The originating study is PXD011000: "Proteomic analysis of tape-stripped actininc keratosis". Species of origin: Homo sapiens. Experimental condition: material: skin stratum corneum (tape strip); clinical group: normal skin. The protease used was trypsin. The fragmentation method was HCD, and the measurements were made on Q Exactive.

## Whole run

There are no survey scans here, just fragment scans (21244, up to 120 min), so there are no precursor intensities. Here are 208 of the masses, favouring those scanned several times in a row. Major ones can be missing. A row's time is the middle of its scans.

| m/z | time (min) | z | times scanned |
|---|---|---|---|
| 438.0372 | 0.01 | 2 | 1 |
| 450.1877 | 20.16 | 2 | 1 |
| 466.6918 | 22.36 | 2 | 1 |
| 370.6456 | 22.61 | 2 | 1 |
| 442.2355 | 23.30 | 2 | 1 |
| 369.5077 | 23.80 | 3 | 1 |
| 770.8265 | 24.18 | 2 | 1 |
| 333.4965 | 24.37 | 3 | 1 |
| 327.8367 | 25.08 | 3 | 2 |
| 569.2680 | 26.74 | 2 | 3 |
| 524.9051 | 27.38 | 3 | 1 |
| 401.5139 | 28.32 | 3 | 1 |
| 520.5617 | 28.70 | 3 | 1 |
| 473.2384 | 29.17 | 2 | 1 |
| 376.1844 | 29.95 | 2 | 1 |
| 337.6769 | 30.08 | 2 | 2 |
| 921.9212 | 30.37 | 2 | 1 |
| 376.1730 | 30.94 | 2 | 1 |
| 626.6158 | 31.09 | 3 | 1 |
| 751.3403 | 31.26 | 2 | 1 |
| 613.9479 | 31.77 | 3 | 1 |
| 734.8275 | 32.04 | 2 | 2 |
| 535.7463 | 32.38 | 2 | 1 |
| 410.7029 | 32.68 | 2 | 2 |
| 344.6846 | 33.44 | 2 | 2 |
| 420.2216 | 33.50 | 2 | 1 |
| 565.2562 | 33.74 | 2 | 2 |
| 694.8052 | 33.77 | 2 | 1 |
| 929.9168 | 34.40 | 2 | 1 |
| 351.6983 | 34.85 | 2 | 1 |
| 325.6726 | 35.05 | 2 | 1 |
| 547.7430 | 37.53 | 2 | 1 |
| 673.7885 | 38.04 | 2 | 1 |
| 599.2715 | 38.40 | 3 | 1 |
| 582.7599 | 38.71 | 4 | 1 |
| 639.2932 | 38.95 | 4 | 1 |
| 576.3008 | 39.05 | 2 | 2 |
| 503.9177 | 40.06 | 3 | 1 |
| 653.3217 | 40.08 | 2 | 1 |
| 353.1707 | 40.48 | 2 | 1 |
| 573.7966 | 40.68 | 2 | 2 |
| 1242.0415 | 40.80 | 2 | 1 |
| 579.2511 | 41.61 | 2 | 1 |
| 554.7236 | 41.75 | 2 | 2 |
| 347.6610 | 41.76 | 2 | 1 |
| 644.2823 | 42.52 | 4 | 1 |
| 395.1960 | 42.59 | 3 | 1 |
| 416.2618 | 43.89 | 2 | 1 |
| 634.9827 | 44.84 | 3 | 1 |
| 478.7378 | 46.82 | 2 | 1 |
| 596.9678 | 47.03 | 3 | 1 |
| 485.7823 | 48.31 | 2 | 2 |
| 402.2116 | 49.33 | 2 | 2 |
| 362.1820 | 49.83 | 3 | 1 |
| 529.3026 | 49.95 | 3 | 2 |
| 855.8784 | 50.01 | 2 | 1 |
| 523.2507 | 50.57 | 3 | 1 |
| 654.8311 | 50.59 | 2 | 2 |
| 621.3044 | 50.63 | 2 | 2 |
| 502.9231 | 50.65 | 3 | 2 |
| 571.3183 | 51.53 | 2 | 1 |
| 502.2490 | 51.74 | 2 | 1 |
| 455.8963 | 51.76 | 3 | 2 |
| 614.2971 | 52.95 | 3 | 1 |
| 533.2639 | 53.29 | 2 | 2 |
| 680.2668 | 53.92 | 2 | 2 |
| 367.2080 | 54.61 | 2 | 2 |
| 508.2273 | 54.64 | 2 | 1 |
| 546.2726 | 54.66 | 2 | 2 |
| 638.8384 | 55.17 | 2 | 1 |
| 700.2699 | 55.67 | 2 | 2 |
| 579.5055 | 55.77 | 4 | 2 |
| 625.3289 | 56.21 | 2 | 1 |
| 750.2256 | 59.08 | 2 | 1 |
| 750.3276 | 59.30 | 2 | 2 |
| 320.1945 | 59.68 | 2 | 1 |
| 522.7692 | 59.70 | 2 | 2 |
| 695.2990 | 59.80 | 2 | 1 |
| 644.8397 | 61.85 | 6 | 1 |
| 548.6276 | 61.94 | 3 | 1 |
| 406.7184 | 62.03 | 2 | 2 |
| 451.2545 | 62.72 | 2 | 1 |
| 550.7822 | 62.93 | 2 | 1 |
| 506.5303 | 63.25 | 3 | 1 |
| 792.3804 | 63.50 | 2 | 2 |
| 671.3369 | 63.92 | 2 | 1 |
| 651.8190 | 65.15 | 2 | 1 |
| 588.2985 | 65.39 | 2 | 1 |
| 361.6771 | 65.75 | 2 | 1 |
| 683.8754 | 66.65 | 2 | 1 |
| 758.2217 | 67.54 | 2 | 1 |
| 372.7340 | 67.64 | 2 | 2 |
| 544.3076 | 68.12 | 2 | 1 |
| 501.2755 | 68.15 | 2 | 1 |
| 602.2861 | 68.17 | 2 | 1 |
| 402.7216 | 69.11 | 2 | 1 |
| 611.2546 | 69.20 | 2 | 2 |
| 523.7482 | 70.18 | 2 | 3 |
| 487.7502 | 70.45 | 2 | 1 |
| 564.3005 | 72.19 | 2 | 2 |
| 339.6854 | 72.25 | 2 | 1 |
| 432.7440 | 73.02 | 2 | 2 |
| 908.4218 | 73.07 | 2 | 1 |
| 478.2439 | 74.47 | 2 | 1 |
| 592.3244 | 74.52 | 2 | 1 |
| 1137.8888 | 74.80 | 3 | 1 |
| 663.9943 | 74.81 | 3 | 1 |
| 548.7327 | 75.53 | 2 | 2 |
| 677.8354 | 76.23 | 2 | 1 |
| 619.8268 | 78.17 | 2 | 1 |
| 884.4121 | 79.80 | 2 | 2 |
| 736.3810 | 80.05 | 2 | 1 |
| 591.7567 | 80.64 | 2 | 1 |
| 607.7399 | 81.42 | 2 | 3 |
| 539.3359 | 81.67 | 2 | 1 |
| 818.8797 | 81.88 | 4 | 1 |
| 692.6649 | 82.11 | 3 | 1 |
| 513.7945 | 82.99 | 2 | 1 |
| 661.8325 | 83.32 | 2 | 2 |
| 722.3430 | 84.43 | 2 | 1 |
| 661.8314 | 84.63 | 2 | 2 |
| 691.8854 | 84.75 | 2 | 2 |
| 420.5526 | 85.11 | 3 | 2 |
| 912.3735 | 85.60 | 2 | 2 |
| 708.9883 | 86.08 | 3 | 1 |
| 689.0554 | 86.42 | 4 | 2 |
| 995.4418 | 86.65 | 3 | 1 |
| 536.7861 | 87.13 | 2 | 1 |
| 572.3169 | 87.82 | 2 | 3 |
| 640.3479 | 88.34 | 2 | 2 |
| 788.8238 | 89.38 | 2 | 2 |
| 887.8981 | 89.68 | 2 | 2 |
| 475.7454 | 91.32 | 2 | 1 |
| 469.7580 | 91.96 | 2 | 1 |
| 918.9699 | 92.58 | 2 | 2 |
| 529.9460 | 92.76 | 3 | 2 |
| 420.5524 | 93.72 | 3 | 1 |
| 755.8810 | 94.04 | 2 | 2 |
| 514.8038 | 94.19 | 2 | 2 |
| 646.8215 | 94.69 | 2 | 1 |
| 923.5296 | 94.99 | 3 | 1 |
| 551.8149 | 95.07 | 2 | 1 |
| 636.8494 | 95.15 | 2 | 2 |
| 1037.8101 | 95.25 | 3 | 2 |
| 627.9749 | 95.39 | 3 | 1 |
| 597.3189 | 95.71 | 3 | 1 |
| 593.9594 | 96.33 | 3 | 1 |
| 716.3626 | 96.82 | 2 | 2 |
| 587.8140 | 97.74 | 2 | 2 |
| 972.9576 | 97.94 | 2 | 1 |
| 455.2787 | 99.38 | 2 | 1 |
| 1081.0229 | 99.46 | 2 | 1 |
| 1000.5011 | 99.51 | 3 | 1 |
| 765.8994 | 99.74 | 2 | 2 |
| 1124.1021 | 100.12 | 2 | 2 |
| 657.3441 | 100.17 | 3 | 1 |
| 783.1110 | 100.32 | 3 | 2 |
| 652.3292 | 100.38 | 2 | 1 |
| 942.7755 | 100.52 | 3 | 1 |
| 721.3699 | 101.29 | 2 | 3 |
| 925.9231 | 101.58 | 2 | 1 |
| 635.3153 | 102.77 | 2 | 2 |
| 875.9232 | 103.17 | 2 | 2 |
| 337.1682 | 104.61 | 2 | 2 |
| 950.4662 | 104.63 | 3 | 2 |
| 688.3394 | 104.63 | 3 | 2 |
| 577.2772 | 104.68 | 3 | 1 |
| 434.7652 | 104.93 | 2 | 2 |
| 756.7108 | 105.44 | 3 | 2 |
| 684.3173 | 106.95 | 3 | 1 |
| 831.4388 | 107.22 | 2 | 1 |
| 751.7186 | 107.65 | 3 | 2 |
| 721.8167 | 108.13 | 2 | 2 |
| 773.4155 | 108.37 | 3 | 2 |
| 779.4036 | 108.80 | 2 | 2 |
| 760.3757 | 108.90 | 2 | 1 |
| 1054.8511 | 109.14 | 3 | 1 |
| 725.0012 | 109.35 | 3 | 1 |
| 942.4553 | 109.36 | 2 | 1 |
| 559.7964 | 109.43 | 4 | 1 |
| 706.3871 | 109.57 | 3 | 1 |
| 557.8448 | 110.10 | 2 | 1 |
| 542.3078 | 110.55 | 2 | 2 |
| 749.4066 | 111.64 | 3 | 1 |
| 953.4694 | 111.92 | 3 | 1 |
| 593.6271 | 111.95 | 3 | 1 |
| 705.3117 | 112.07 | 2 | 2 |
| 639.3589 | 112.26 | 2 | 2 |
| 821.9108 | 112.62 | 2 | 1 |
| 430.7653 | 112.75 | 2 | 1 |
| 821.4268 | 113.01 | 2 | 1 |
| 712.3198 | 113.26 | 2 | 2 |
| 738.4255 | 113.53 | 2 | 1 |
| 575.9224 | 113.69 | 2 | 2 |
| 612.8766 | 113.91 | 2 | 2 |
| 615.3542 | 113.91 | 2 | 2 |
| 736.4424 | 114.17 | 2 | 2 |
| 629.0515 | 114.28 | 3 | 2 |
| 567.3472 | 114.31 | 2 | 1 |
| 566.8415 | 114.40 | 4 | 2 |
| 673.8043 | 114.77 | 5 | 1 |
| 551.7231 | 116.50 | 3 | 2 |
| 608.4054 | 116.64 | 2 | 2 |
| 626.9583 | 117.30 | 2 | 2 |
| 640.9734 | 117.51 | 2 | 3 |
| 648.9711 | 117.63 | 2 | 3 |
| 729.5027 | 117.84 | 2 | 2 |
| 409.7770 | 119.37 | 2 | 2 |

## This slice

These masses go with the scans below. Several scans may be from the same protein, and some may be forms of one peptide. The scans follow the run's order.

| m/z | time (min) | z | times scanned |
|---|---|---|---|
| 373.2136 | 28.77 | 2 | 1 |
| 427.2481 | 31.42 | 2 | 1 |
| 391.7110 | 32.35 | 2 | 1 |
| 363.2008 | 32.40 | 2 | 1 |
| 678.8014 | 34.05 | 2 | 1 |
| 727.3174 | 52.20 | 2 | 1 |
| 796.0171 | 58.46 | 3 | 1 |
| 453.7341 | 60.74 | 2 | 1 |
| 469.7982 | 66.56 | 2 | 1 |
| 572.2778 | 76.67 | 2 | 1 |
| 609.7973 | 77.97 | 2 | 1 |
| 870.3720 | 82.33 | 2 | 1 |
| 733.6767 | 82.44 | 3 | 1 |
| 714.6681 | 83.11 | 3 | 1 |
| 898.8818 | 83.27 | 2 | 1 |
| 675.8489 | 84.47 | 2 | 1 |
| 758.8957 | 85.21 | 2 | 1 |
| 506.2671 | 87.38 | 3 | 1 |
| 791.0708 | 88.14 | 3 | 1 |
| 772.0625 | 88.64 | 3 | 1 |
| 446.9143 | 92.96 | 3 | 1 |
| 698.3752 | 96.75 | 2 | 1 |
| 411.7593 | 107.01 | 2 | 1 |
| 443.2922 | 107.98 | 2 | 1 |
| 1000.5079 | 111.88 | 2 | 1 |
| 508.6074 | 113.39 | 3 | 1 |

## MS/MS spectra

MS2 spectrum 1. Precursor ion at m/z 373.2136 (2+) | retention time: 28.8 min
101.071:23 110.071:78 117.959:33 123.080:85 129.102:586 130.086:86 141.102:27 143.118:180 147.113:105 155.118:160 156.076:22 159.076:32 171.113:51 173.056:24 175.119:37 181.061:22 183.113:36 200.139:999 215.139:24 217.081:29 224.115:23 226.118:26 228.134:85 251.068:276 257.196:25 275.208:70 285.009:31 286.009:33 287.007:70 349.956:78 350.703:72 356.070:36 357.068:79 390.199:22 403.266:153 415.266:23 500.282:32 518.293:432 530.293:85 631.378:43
Assignments: 147.11 -> y1 | 275.21 -> y2 | 403.27 -> y4 | 518.29 -> y5 | 631.38 -> y6 | 228.13 -> b2 | 129.10 -> y1-H2O | 130.09 -> y1-NH3 | 257.20 -> y2-H2O | 500.28 -> y5-H2O | 200.14 -> a2 | 173.06 -> int(DG)
Putative IDs:
1. (+57.02)-GLDGAKK, probable
From: Dermcidin (DCD, P81605)

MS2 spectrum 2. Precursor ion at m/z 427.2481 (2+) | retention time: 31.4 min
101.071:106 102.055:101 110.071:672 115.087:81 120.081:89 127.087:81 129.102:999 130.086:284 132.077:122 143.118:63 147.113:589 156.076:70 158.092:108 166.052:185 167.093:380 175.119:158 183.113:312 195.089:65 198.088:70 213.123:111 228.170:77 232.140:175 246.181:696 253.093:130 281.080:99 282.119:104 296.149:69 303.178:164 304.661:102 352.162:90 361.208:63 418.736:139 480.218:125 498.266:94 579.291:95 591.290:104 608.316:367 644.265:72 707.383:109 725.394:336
Assignments: 147.11 -> y1 | 246.18 -> y2 | 361.21 -> y3 | 498.27 -> y4 | 725.39 -> y7 | 608.32 -> b6 | 304.66 -> b6^2 | 707.38 -> b7 | 129.10 -> y1-H2O | 130.09 -> y1-NH3 | 228.17 -> y2-H2O | 591.29 -> b6-NH3 | 296.15 -> b6-NH3^2 | 418.74 -> parent-NH3^2 | 253.09 -> int(HD) | 352.16 -> int(VHD) | 110.07 -> immonium H
Putative IDs:
1. KGAVHDVK, secure
From: Dermcidin (DCD, P81605)

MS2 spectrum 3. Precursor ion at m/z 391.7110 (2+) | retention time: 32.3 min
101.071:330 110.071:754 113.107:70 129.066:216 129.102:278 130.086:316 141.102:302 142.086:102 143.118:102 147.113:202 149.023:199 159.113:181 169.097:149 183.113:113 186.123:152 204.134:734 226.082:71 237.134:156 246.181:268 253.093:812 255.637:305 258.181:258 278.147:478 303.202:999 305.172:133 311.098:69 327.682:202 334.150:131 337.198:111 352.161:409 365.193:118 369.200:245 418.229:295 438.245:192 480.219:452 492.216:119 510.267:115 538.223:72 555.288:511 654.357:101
Assignments: 204.13 -> y1 | 303.20 -> y2 | 418.23 -> y3 | 555.29 -> y4 | 278.15 -> y4^2 | 654.36 -> y5 | 327.68 -> y5^2 | 129.07 -> b2 | 365.19 -> b4 | 480.22 -> b5 | 186.12 -> y1-H2O | 101.07 -> a2 | 337.20 -> a4 | 237.13 -> int(VH) | 253.09 -> int(HD) | 352.16 -> int(VHD) | 110.07 -> immonium H
Putative IDs:
1. GAVHDVK(+57.02), outside chance
2. GAVHD(+57.02)VK, outside chance
The fragments leave the site open.
From: Dermcidin (DCD, P81605), if the peptide is right

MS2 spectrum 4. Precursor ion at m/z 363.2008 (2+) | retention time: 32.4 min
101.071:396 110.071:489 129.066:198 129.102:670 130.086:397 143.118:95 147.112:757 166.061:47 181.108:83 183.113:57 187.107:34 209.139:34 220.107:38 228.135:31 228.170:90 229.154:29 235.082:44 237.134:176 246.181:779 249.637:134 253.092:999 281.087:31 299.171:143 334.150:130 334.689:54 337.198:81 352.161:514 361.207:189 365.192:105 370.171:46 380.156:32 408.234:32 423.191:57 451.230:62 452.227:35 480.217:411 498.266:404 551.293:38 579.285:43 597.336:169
Compared with scan 2, this peptide measures about 128.09 Da lighter. Shared peaks include scan 2's y1, y2, y3 and y4. Shifted by that mass: that scan's b6 to 480.22 (b5 here), b7 to 579.29 (b6 here).
Assignments: 147.11 -> y1 | 246.18 -> y2 | 361.21 -> y3 | 498.27 -> y4 | 249.64 -> y4^2 | 597.34 -> y5 | 299.17 -> y5^2 | 334.69 -> y6^2 | 129.07 -> b2 | 228.14 -> b3 | 365.19 -> b4 | 480.22 -> b5 | 579.29 -> b6 | 129.10 -> y1-H2O | 130.09 -> y1-NH3 | 228.17 -> y2-H2O | 229.15 -> y2-NH3 | 101.07 -> a2 | 337.20 -> a4 | 452.23 -> a5 | 551.29 -> a6 | 209.14 -> int(VH-CO) | 237.13 -> int(VH) | 253.09 -> int(HD) | 352.16 -> int(VHD) | 451.23 -> int(VHDV) | 110.07 -> immonium H
Putative IDs:
1. GAVHDVK, secure
From: Dermcidin (DCD, P81605)

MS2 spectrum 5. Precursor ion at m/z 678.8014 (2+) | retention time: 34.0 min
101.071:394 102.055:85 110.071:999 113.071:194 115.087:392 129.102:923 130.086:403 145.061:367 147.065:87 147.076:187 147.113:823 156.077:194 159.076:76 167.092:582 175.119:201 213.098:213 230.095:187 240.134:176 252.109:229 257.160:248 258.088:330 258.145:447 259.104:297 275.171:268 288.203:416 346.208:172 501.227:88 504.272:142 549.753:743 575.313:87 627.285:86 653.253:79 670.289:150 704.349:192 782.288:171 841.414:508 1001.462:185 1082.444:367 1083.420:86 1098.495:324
Assignments: 147.11 -> y1 | 275.17 -> y2 | 346.21 -> y3 | 504.27 -> y5 | 575.31 -> y6 | 704.35 -> y7 | 841.41 -> y8 | 501.23 -> y9^2 | 1098.50 -> y10 | 549.75 -> y10^2 | 145.06 -> b2 | 259.10 -> b3 | 653.25 -> b6 | 782.29 -> b7 | 1082.44 -> b11 | 129.10 -> y1-H2O | 130.09 -> y1-NH3 | 257.16 -> y2-H2O | 258.15 -> y2-NH3 | 670.29 -> parent-NH3^2 | 159.08 -> int(AS) | 230.10 -> int(PC(+57.02)-CO) | 258.09 -> int(PC(+57.02)) | 101.07 -> immonium Q | 102.06 -> immonium E | 110.07 -> immonium H
Putative IDs:
1. SGNPC(+57.02)HEASAAQK, secure
From: Dermcidin (DCD, P81605)

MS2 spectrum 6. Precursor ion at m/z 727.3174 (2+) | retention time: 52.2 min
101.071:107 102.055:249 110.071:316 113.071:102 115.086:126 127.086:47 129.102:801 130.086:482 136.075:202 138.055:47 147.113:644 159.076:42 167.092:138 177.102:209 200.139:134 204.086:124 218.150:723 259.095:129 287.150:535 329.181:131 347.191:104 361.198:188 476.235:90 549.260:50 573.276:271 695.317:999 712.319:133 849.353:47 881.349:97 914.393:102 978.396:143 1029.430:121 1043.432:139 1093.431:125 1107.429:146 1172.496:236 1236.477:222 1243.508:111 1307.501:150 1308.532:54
Assignments: 147.11 -> y1 | 218.15 -> y2 | 347.19 -> y3 | 476.24 -> y4 | 881.35 -> y7 | 1093.43 -> y9 | 361.20 -> b2 | 573.28 -> b4 | 849.35 -> b6 | 978.40 -> b7 | 1107.43 -> b8 | 1236.48 -> b9 | 1307.50 -> b10 | 129.10 -> y1-H2O | 130.09 -> y1-NH3 | 200.14 -> y2-H2O | 329.18 -> y3-H2O | 1029.43 -> y9-CH4SO | 914.39 -> b7-CH4SO | 1043.43 -> b8-CH4SO | 177.10 -> a1 | 695.32 -> parent-CH4SO^2 | 102.06 -> immonium E
Putative IDs:
1. (+57.02)-FRPDM(+15.99)EEEEAK, favoured
From: Proteasome subunit beta type-7 (PSMB7, Q99436), if the peptide is right

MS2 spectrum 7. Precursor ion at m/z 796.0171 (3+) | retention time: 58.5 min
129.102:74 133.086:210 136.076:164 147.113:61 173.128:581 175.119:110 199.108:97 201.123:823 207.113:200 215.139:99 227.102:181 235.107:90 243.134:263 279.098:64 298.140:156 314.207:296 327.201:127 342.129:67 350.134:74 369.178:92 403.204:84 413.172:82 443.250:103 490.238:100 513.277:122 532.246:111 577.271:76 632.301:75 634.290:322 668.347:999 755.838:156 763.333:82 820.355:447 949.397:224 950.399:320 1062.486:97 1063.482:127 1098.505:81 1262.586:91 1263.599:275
Assignments: 147.11 -> y1 | 1098.51 -> y10 | 755.84 -> y15^2 | 235.11 -> b2 | 350.13 -> b3 | 129.10 -> y1-H2O | 207.11 -> a2 | 136.08 -> immonium Y
Putative IDs:
1. AYDPEAASAPGSGNPC(+57.02)HEASAAQK, uncertain
From: Dermcidin (DCD, P81605), if the peptide is right

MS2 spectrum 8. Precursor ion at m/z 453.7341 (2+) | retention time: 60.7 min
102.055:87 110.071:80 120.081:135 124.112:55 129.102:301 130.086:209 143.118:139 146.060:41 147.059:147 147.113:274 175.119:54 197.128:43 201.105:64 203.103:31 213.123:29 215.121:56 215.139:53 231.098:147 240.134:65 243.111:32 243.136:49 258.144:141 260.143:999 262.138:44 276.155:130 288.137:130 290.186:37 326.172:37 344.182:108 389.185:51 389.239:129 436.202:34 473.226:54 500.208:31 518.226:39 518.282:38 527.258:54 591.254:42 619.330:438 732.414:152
Assignments: 147.11 -> y1 | 276.16 -> y2 | 389.24 -> y3 | 518.28 -> y4 | 260.14 -> b2 | 389.19 -> b3 | 518.23 -> b4 | 129.10 -> y1-H2O | 130.09 -> y1-NH3 | 258.14 -> y2-H2O | 215.14 -> int(EL-CO) | 243.14 -> int(EL) | 102.06 -> immonium E
Putative IDs:
1. KMEELEK, probable
From: DNA-directed RNA polymerase III subunit RPC7 (POLR3G, O15318)

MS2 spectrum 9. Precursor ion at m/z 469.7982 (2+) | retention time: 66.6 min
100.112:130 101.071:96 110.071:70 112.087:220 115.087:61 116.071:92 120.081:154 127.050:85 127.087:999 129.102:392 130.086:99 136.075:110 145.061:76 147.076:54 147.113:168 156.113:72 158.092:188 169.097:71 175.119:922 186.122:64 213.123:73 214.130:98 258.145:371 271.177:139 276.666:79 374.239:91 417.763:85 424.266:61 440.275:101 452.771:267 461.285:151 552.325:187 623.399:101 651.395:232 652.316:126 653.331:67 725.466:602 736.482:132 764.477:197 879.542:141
Assignments: 175.12 -> y1 | 725.47 -> y6 | 214.13 -> b1 | 424.27 -> b3 | 552.33 -> b4 | 276.67 -> b4^2 | 651.40 -> b5 | 764.48 -> b6 | 158.09 -> y1-NH3 | 271.18 -> y2-NH3 | 623.40 -> a5 | 736.48 -> a6 | 461.29 -> parent-NH3^2 | 101.07 -> immonium Q | 112.09 -> immonium R-NH3
Putative IDs:
1. (+57.02)-RPLQVLR, favoured
From: Cystatin-S (CST4, P01036), if the peptide is right

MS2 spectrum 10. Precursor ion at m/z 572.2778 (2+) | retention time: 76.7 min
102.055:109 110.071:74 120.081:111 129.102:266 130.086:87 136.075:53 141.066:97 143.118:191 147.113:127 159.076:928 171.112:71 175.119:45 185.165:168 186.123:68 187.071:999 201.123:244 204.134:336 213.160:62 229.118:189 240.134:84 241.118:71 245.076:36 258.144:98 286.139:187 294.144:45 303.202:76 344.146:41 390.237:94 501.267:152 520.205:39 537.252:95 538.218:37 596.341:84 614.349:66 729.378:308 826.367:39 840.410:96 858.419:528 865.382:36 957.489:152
Assignments: 147.11 -> y1 | 204.13 -> y2 | 303.20 -> y3 | 390.24 -> y4 | 501.27 -> y5 | 614.35 -> y6 | 729.38 -> y7 | 858.42 -> y8 | 957.49 -> y9 | 187.07 -> b2 | 286.14 -> b3 | 129.10 -> y1-H2O | 130.09 -> y1-NH3 | 186.12 -> y2-H2O | 596.34 -> y6-H2O | 840.41 -> y8-H2O | 159.08 -> a2 | 258.14 -> a3 | 143.12 -> int(AV-CO) | 171.11 -> int(AV) | 201.12 -> int(VE-CO) | 229.12 -> int(VE) | 245.08 -> int(ED) | 344.15 -> int(VED) | 102.06 -> immonium E
Putative IDs:
1. DAVEDLE(-18.01)SVGK, probable
2. DAVEDLES(-18.01)VGK, outside chance
The fragments leave the site open.
From: Dermcidin (DCD, P81605)

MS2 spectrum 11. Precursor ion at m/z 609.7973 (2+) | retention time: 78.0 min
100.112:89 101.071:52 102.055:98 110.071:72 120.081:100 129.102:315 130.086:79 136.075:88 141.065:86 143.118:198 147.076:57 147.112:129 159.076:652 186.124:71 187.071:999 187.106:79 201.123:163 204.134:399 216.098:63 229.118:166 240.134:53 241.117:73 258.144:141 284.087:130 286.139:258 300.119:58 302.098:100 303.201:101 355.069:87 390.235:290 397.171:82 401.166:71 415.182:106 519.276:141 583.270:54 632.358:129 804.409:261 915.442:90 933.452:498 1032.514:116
Relative to scan 10, the neutral mass is about 75.04 Da heavier. The peaks in common include scan 10's b2, b3, y1, y2, y3 and y4. Shifted by that mass: scan 10's y7 to 804.41, y8 to 933.45, y9 to 1032.51.
Assignments: 147.11 -> y1 | 204.13 -> y2 | 303.20 -> y3 | 390.24 -> y4 | 519.28 -> y5 | 632.36 -> y6 | 804.41 -> y7 | 933.45 -> y8 | 1032.51 -> y9 | 187.07 -> b2 | 286.14 -> b3 | 415.18 -> b4 | 129.10 -> y1-H2O | 130.09 -> y1-NH3 | 186.12 -> y2-H2O | 187.11 -> y2-NH3 | 915.44 -> y8-H2O | 397.17 -> b4-H2O | 159.08 -> a2 | 258.14 -> a3 | 201.12 -> int(VE-CO) | 229.12 -> int(VE) | 284.09 -> int(ED(+57.02)-H2O) | 302.10 -> int(ED(+57.02)) | 401.17 -> int(VED(+57.02)) | 102.06 -> immonium E
Putative IDs:
1. DAVED(+57.02)LESVGK, probable
From: Dermcidin (DCD, P81605)

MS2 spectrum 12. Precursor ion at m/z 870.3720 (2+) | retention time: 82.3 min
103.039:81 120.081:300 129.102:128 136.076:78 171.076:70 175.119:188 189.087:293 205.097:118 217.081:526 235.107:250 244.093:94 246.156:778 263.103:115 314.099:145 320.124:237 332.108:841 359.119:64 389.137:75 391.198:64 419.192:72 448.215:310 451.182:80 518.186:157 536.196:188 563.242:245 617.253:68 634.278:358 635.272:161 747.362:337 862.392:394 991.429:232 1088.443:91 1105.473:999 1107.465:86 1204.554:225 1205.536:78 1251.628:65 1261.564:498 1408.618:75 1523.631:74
Assignments: 175.12 -> y1 | 246.16 -> y2 | 448.22 -> y4 | 563.24 -> y5 | 634.28 -> y6 | 747.36 -> y7 | 862.39 -> y8 | 991.43 -> y9 | 1105.47 -> y10 | 1204.55 -> y11 | 1261.56 -> y12 | 1408.62 -> y13 | 217.08 -> b2 | 332.11 -> b3 | 536.20 -> b5 | 635.27 -> b6 | 314.10 -> b3-H2O | 518.19 -> b5-H2O | 617.25 -> b6-H2O | 1088.44 -> b10-H2O | 189.09 -> a2 | 205.10 -> int(FG) | 235.11 -> int(DF-CO) | 244.09 -> int(NE) | 263.10 -> int(DF) | 320.12 -> int(DFG) | 359.12 -> int(NED) | 419.19 -> int(DFGV) | 120.08 -> immonium F
Putative IDs:
1. SEDFGVNEDLADSDAR, secure
From: Annexin A1 (ANXA1, P04083)

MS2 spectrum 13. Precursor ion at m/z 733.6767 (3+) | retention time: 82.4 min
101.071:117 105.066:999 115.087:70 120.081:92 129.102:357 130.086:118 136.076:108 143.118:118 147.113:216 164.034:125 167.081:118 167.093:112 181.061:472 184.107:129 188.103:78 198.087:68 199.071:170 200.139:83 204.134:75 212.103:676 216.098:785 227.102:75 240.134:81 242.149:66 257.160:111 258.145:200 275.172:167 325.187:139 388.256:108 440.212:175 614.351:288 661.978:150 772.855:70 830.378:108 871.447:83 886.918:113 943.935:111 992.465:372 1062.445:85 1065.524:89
Assignments: 147.11 -> y1 | 275.17 -> y2 | 388.26 -> y3 | 614.35 -> y5 | 871.45 -> y7 | 1065.52 -> y8 | 772.86 -> y12^2 | 830.38 -> y13^2 | 886.92 -> y14^2 | 943.94 -> y15^2 | 992.47 -> y16^2 | 661.98 -> y16^3 | 216.10 -> b2 | 129.10 -> y1-H2O | 130.09 -> y1-NH3 | 257.16 -> y2-H2O | 258.15 -> y2-NH3 | 198.09 -> b2-H2O | 199.07 -> b2-NH3 | 188.10 -> a2 | 184.11 -> int(PN-CO) | 212.10 -> int(PN) | 227.10 -> int(PE) | 242.15 -> int(LQ) | 325.19 -> int(PNL) | 440.21 -> int(PNLD) | 101.07 -> immonium Q | 120.08 -> immonium F
Putative IDs:
1. SQPNLDTC(+57.02)AFH(+57.02)EQPELQK, probable
From: Cystatin-S (CST4, P01036) (or a close relative)

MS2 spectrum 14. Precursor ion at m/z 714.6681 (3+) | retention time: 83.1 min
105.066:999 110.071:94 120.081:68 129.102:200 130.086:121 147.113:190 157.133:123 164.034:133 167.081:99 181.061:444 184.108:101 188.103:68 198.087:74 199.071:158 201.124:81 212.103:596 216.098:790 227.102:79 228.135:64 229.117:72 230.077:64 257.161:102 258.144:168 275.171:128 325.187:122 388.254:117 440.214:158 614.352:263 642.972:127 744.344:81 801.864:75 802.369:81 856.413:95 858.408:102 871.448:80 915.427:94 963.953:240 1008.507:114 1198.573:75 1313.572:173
Relative to scan 13, this peptide measures about 57.03 Da lighter. The peaks in common include scan 13's b2, y1, y2, y3, y5 and y7. Moved by the same mass, divided by the ion's charge: scan 13's y8 to 1008.51, y12^2 to 744.34, y13^2 to 801.86, y14^2 to 858.41, y15^2 to 915.43.
Assignments: 147.11 -> y1 | 275.17 -> y2 | 388.25 -> y3 | 614.35 -> y5 | 871.45 -> y7 | 1008.51 -> y8 | 744.34 -> y12^2 | 801.86 -> y13^2 | 858.41 -> y14^2 | 915.43 -> y15^2 | 963.95 -> y16^2 | 642.97 -> y16^3 | 216.10 -> b2 | 129.10 -> y1-H2O | 130.09 -> y1-NH3 | 257.16 -> y2-H2O | 258.14 -> y2-NH3 | 198.09 -> b2-H2O | 199.07 -> b2-NH3 | 188.10 -> a2 | 184.11 -> int(PN-CO) | 201.12 -> int(LD-CO) | 212.10 -> int(PN) | 227.10 -> int(PE) | 228.14 -> int(NL) | 229.12 -> int(LD) | 325.19 -> int(PNL) | 440.21 -> int(PNLD) | 110.07 -> immonium H | 120.08 -> immonium F | 802.37 -> y13^2 M+1
Putative IDs:
1. SQPNLDTC(+57.02)AFHEQPELQK, secure
From: Cystatin-S (CST4, P01036) (or a close relative)

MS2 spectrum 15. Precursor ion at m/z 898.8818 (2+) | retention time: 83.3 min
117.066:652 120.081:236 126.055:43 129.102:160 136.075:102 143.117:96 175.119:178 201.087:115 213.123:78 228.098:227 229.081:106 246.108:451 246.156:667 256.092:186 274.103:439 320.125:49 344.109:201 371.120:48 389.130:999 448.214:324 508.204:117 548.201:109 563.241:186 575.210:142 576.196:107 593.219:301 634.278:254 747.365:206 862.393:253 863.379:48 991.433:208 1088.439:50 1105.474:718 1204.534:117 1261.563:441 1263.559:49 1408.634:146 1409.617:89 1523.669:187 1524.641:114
Assignments: 175.12 -> y1 | 246.16 -> y2 | 448.21 -> y4 | 563.24 -> y5 | 634.28 -> y6 | 747.37 -> y7 | 862.39 -> y8 | 991.43 -> y9 | 1105.47 -> y10 | 1204.53 -> y11 | 1261.56 -> y12 | 1408.63 -> y13 | 1523.67 -> y14 | 274.10 -> b2 | 389.13 -> b3 | 593.22 -> b5 | 1088.44 -> y10-NH3 | 256.09 -> b2-H2O | 371.12 -> b3-H2O | 575.21 -> b5-H2O | 117.07 -> a1 | 246.11 -> a2 | 320.13 -> int(DFG) | 120.08 -> immonium F
Putative IDs:
1. (+57.02)-SEDFGVNEDLADSDAR, uncertain
2. SE(+57.02)DFGVNEDLADSDAR, outside chance
The fragments leave the site open.
From: Annexin A1 (ANXA1, P04083), if the peptide is right

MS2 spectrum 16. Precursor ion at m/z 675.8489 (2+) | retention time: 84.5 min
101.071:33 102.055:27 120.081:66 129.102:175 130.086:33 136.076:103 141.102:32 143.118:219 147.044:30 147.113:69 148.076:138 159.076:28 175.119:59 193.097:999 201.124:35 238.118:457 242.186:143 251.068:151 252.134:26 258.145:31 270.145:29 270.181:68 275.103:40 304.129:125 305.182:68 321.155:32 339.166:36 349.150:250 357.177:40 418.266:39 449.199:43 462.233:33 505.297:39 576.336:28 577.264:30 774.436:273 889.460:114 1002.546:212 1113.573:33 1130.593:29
Assignments: 147.11 -> y1 | 305.18 -> y3 | 418.27 -> y4 | 505.30 -> y5 | 576.34 -> y6 | 774.44 -> y8 | 889.46 -> y9 | 1002.55 -> y10 | 1130.59 -> y11 | 349.15 -> b2 | 462.23 -> b3 | 577.26 -> b4 | 129.10 -> y1-H2O | 130.09 -> y1-NH3 | 201.12 -> y2-NH3 | 1113.57 -> y11-NH3 | 193.10 -> a1 | 321.16 -> a2 | 159.08 -> int(AS) | 252.13 -> int(PTA-H2O) | 270.15 -> int(PTA) | 357.18 -> int(QLD) | 101.07 -> immonium Q | 136.08 -> immonium Y
Putative IDs:
1. (+57.02)-YQLDPTASISAK, probable
From: Non-selective voltage-gated ion channel VDAC2 (VDAC2, P45880)

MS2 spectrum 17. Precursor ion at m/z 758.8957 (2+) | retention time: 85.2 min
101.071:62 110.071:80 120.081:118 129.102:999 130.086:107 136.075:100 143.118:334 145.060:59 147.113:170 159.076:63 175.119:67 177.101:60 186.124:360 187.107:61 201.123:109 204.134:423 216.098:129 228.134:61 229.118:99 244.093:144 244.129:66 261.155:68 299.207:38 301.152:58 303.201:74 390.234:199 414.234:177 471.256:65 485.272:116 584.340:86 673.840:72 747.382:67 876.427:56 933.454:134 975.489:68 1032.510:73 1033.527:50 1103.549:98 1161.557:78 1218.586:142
Relative to scan 11, the neutral mass is about 298.20 Da heavier. The peaks in common include that scan's y1, y2, y3, y4, y8 and y9. Shifted by that mass: that scan's b2 to 485.27 (b5 here), b3 to 584.34 (b6 here).
Assignments: 147.11 -> y1 | 204.13 -> y2 | 303.20 -> y3 | 390.23 -> y4 | 747.38 -> y7 | 933.45 -> y8 | 1032.51 -> y9 | 1103.55 -> y10 | 1218.59 -> y11 | 673.84 -> y12^2 | 299.21 -> b3 | 414.23 -> b4 | 485.27 -> b5 | 584.34 -> b6 | 129.10 -> y1-H2O | 130.09 -> y1-NH3 | 186.12 -> y2-H2O | 187.11 -> y2-NH3 | 143.12 -> a2 | 201.12 -> int(DL-CO) | 229.12 -> int(DL) | 244.13 -> int(KD) | 301.15 -> int(GKD)
Putative IDs:
1. LGKDAVE(+57.02)DLESVGK, uncertain
2. LGKDAVEDLE(+57.02)SVGK, outside chance
The fragments leave the site open.
From: Dermcidin (DCD, P81605), if the peptide is right

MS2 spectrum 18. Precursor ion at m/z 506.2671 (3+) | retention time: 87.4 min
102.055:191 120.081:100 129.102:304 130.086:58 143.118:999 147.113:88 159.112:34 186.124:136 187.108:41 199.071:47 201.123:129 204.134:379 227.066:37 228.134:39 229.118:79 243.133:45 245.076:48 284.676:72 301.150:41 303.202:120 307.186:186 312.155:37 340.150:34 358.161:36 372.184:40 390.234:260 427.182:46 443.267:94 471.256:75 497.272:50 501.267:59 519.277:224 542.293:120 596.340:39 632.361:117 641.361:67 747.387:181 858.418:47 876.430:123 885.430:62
Against scan 11, the neutral mass is about 298.20 Da heavier. Recurring here: scan 11's y1, y2, y3, y4, y5 and y6.
Assignments: 147.11 -> y1 | 204.13 -> y2 | 303.20 -> y3 | 390.23 -> y4 | 519.28 -> y5 | 632.36 -> y6 | 747.39 -> y7 | 876.43 -> y8 | 228.13 -> b2 | 471.26 -> b4 | 542.29 -> b5 | 641.36 -> b6 | 885.43 -> b8 | 129.10 -> y1-H2O | 130.09 -> y1-NH3 | 186.12 -> y2-H2O | 187.11 -> y2-NH3 | 501.27 -> y5-H2O | 858.42 -> y8-H2O | 143.12 -> a1 | 201.12 -> int(VE-CO) | 227.07 -> int(ED-H2O) | 229.12 -> int(VE) | 243.13 -> int(LE) | 245.08 -> int(ED) | 301.15 -> int(GKD) | 340.15 -> int(EDL-H2O) | 358.16 -> int(EDL) | 372.18 -> int(GKDA) | 102.06 -> immonium E
Putative IDs:
1. (+57.02)-LGKDAVEDLESVGK, favoured
From: Dermcidin (DCD, P81605), if the peptide is right

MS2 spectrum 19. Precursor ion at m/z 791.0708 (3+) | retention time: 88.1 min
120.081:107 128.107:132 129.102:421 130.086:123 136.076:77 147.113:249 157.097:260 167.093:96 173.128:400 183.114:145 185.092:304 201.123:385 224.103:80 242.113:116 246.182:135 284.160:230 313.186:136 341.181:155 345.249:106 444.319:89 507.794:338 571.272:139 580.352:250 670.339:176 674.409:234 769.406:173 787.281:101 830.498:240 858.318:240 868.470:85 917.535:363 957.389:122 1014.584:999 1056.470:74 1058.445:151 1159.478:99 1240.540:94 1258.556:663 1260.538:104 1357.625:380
Assignments: 147.11 -> y1 | 246.18 -> y2 | 345.25 -> y3 | 173.13 -> y3^2 | 444.32 -> y4 | 674.41 -> y6 | 830.50 -> y8 | 917.54 -> y9 | 1014.58 -> y10 | 507.79 -> y10^2 | 201.12 -> b2 | 1258.56 -> b12 | 1357.63 -> b13 | 129.10 -> y1-H2O | 130.09 -> y1-NH3 | 183.11 -> b2-H2O | 284.16 -> b3-H2O | 1240.54 -> b12-H2O | 157.10 -> int(GV) | 185.09 -> int(PS) | 224.10 -> int(PSG-H2O) | 242.11 -> int(PSG) | 341.18 -> int(VPSG) | 571.27 -> int(PSGVTE)
Putative IDs:
1. VTTVASH(+57.02)TSDSDVPSGVTEVVVK, outside chance
From: Clusterin (CLU, P10909), if the peptide is right

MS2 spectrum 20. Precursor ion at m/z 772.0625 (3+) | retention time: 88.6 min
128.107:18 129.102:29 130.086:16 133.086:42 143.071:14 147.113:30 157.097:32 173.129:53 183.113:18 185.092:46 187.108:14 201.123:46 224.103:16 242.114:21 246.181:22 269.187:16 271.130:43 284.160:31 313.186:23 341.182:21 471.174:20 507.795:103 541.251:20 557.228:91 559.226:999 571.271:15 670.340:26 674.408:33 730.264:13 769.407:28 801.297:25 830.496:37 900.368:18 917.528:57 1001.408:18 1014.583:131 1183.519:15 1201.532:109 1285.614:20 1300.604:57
Assignments: 147.11 -> y1 | 246.18 -> y2 | 173.13 -> y3^2 | 674.41 -> y6 | 830.50 -> y8 | 917.53 -> y9 | 1014.58 -> y10 | 507.80 -> y10^2 | 201.12 -> b2 | 1201.53 -> b12 | 1300.60 -> b13 | 129.10 -> y1-H2O | 130.09 -> y1-NH3 | 183.11 -> b2-H2O | 284.16 -> b3-H2O | 1183.52 -> b12-H2O | 224.10 -> int(PSG-H2O) | 242.11 -> int(PSG) | 341.18 -> int(VPSG) | 571.27 -> int(PSGVTE)
Putative IDs:
1. VTTVASHTSDSDVPSGVTEVVVK, probable
From: Clusterin (CLU, P10909)

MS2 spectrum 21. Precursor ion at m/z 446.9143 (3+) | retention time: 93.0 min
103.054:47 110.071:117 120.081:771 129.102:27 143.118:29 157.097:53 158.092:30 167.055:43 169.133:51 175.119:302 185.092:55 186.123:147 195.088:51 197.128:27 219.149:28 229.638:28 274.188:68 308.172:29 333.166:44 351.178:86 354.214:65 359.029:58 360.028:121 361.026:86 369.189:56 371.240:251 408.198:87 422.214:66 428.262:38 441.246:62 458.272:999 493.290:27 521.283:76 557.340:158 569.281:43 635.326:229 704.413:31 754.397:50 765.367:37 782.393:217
Assignments: 175.12 -> y1 | 274.19 -> y2 | 371.24 -> y3 | 186.12 -> y3^2 | 458.27 -> y4 | 229.64 -> y4^2 | 557.34 -> y5 | 704.41 -> y6 | 351.18 -> b3 | 408.20 -> b4 | 521.28 -> b5 | 635.33 -> b6 | 782.39 -> b7 | 158.09 -> y1-NH3 | 354.21 -> y3-NH3 | 333.17 -> b3-H2O | 765.37 -> b7-NH3 | 493.29 -> a5 | 754.40 -> a7 | 157.10 -> int(SP-CO) | 169.13 -> int(PV-CO) | 185.09 -> int(SP) | 195.09 -> int(HG) | 197.13 -> int(PV) | 308.17 -> int(HGI) | 422.21 -> int(HGIN) | 110.07 -> immonium H | 120.08 -> immonium F
Putative IDs:
1. NVHGINFVSPVR, secure
From: Dipeptidyl peptidase 1 (CTSC, P53634)

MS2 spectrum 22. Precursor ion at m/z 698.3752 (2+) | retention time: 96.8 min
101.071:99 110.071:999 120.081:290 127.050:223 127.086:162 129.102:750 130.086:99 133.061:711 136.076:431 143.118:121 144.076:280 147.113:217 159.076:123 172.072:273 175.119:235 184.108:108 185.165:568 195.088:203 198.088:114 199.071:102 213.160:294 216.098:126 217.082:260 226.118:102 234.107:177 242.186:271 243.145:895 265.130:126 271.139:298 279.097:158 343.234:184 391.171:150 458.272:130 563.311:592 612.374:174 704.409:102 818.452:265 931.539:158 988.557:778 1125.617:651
Relative to scan 21, the neutral mass is about 57.01 Da heavier. The peaks in common include that scan's y1, y4 and y6.
Assignments: 175.12 -> y1 | 458.27 -> y4 | 704.41 -> y6 | 818.45 -> y7 | 931.54 -> y8 | 988.56 -> y9 | 1125.62 -> y10 | 563.31 -> y10^2 | 172.07 -> b1 | 271.14 -> b2 | 391.17 -> b3-NH3 | 144.08 -> a1 | 243.15 -> a2 | 195.09 -> int(HG) | 110.07 -> immonium H | 120.08 -> immonium F
Putative IDs:
1. (+57.02)-NVHGINFVSPVR, favoured
From: Dipeptidyl peptidase 1 (CTSC, P53634), if the peptide is right

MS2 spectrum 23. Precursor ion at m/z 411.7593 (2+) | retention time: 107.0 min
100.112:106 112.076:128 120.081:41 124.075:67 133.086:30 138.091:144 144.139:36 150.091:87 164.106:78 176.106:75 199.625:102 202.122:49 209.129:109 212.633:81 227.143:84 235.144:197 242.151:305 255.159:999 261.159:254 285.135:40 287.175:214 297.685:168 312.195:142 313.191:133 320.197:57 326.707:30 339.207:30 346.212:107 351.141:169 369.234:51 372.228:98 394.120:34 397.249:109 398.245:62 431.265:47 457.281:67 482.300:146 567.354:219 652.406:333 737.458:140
Assignments: no ion series assigned
Putative IDs: unidentified

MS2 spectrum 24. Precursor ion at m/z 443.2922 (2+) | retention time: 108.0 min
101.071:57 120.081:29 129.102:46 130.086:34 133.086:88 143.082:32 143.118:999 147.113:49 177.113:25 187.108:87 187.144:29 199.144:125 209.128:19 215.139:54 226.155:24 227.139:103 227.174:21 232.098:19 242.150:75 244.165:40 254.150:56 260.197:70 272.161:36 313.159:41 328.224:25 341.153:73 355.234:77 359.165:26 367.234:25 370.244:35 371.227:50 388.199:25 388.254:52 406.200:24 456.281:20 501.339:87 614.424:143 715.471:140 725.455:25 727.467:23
Assignments: 147.11 -> y1 | 260.20 -> y2 | 388.25 -> y3 | 501.34 -> y4 | 614.42 -> y5 | 715.47 -> y6 | 272.16 -> b2 | 129.10 -> y1-H2O | 130.09 -> y1-NH3 | 370.24 -> y3-H2O | 371.23 -> y3-NH3 | 254.15 -> b2-H2O | 367.23 -> b3-H2O | 143.12 -> a1 | 244.17 -> a2 | 187.14 -> int(TL-CO) | 215.14 -> int(TL) | 227.17 -> int(LL) | 242.15 -> int(LQ) | 328.22 -> int(TLL) | 355.23 -> int(LLQ) | 456.28 -> int(TLLQ) | 101.07 -> immonium Q
Putative IDs:
1. (+57.02)-LTLLQLK, probable
From: Putative phospholipase B-like 2 (PLBD2, Q8NHP8)

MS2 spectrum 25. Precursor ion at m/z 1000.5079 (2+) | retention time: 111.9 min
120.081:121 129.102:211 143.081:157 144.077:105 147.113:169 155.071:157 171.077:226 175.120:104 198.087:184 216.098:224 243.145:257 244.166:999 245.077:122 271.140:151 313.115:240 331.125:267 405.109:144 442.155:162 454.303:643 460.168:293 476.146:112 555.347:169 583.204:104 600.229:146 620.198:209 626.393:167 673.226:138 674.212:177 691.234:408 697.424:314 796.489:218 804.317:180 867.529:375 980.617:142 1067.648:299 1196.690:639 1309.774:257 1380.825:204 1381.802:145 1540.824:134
Assignments: 147.11 -> y1 | 244.17 -> y2 | 454.30 -> y4 | 555.35 -> y5 | 697.42 -> y7 | 796.49 -> y8 | 867.53 -> y9 | 980.62 -> y10 | 1067.65 -> y11 | 1196.69 -> y12 | 1309.77 -> y13 | 216.10 -> b2 | 331.13 -> b3 | 460.17 -> b4 | 620.20 -> b5 | 691.23 -> b6 | 804.32 -> b7 | 129.10 -> y1-H2O | 198.09 -> b2-H2O | 313.12 -> b3-H2O | 442.16 -> b4-H2O | 673.23 -> b6-H2O | 143.08 -> int(AA) | 245.08 -> int(DE) | 405.11 -> int(DEC(+57.02)) | 476.15 -> int(DEC(+57.02)A)
Putative IDs:
1. (+57.02)-GTDEC(+57.02)AIESIAVAATPIPK, uncertain
From: Dipeptidyl peptidase 1 (CTSC, P53634), if the peptide is right

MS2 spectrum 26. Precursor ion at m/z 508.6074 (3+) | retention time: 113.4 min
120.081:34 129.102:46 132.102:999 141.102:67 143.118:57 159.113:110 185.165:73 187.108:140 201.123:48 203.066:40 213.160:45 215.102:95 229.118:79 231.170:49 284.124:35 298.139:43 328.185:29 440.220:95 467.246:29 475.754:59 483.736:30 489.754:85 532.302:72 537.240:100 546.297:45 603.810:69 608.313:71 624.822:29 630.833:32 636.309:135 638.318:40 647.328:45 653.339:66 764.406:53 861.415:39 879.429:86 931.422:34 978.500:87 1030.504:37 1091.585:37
Assignments: 132.10 -> y1 | 231.17 -> y2 | 537.24 -> b5 | 636.31 -> b6 | 764.41 -> b7 | 879.43 -> b8 | 440.22 -> b8^2 | 978.50 -> b9 | 489.75 -> b9^2 | 1091.59 -> b10 | 546.30 -> b10^2 | 603.81 -> b11^2 | 647.33 -> b12^2 | 213.16 -> y2-H2O | 861.42 -> b8-H2O | 638.32 -> b12-H2O^2 | 608.31 -> a6 | 159.11 -> int(SV-CO) | 187.11 -> int(SV) | 201.12 -> int(LD-CO) | 203.07 -> int(DS) | 215.10 -> int(DV) | 229.12 -> int(LD) | 328.19 -> int(DVL)
Putative IDs:
1. GAVH(+57.02)DVKDVLDSVL, outside chance
2. (+57.02)-GAVHDVKDVLDSVL, outside chance
The fragments leave the site open.
From: Dermcidin (DCD, P81605), if the peptide is right

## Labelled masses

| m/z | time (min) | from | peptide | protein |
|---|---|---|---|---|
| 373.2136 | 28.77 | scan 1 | (+57.02)-GLDGAKK | DCD |
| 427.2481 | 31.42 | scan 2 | KGAVHDVK | DCD |
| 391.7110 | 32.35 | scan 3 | GAVHDVK(+57.02) (only a guess) | DCD, if the peptide is right |
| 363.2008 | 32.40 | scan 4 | GAVHDVK | DCD |
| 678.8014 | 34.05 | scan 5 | SGNPC(+57.02)HEASAAQK | DCD |
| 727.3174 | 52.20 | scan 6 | (+57.02)-FRPDM(+15.99)EEEEAK (uncertain) | PSMB7, if the peptide is right |
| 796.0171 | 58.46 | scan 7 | AYDPEAASAPGSGNPC(+57.02)HEASAAQK (uncertain) | DCD, if the peptide is right |
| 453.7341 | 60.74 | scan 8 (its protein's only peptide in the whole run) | KMEELEK | POLR3G (rests on one peptide) |
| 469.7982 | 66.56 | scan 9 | (+57.02)-RPLQVLR (uncertain) | CST4, if the peptide is right |
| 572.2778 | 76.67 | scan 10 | DAVEDLE(-18.01)SVGK (site uncertain) | DCD |
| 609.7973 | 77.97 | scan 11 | DAVED(+57.02)LESVGK | DCD |
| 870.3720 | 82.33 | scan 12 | SEDFGVNEDLADSDAR | ANXA1 |
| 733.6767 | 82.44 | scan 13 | SQPNLDTC(+57.02)AFH(+57.02)EQPELQK | CST4 (or a close relative) |
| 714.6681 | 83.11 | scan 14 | SQPNLDTC(+57.02)AFHEQPELQK | CST4 (or a close relative) |
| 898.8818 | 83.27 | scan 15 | (+57.02)-SEDFGVNEDLADSDAR (only a guess) | ANXA1, if the peptide is right |
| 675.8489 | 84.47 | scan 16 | (+57.02)-YQLDPTASISAK | VDAC2 |
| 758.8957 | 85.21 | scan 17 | LGKDAVE(+57.02)DLESVGK (uncertain) | DCD, if the peptide is right |
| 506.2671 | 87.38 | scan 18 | (+57.02)-LGKDAVEDLESVGK (uncertain) | DCD, if the peptide is right |
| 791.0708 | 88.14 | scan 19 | VTTVASH(+57.02)TSDSDVPSGVTEVVVK (only a guess) | CLU, if the peptide is right |
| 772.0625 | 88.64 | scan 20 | VTTVASHTSDSDVPSGVTEVVVK | CLU |
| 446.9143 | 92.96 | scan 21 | NVHGINFVSPVR | CTSC |
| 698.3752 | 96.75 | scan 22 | (+57.02)-NVHGINFVSPVR (uncertain) | CTSC, if the peptide is right |
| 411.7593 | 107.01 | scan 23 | no label | - |
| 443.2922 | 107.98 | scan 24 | (+57.02)-LTLLQLK | PLBD2 |
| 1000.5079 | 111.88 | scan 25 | (+57.02)-GTDEC(+57.02)AIESIAVAATPIPK (uncertain) | CTSC, if the peptide is right |
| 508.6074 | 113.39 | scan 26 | GAVH(+57.02)DVKDVLDSVL (only a guess) | DCD, if the peptide is right |

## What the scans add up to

- Scans 1, 2, 4, 5, 10 and 11: 5 peptides of Dermcidin (DCD, P81605). These scans cover residues 30-42, 69-75 and 86-103 of its 110 residues. Scans 3, 7, 17, 18 and 26 may belong here too.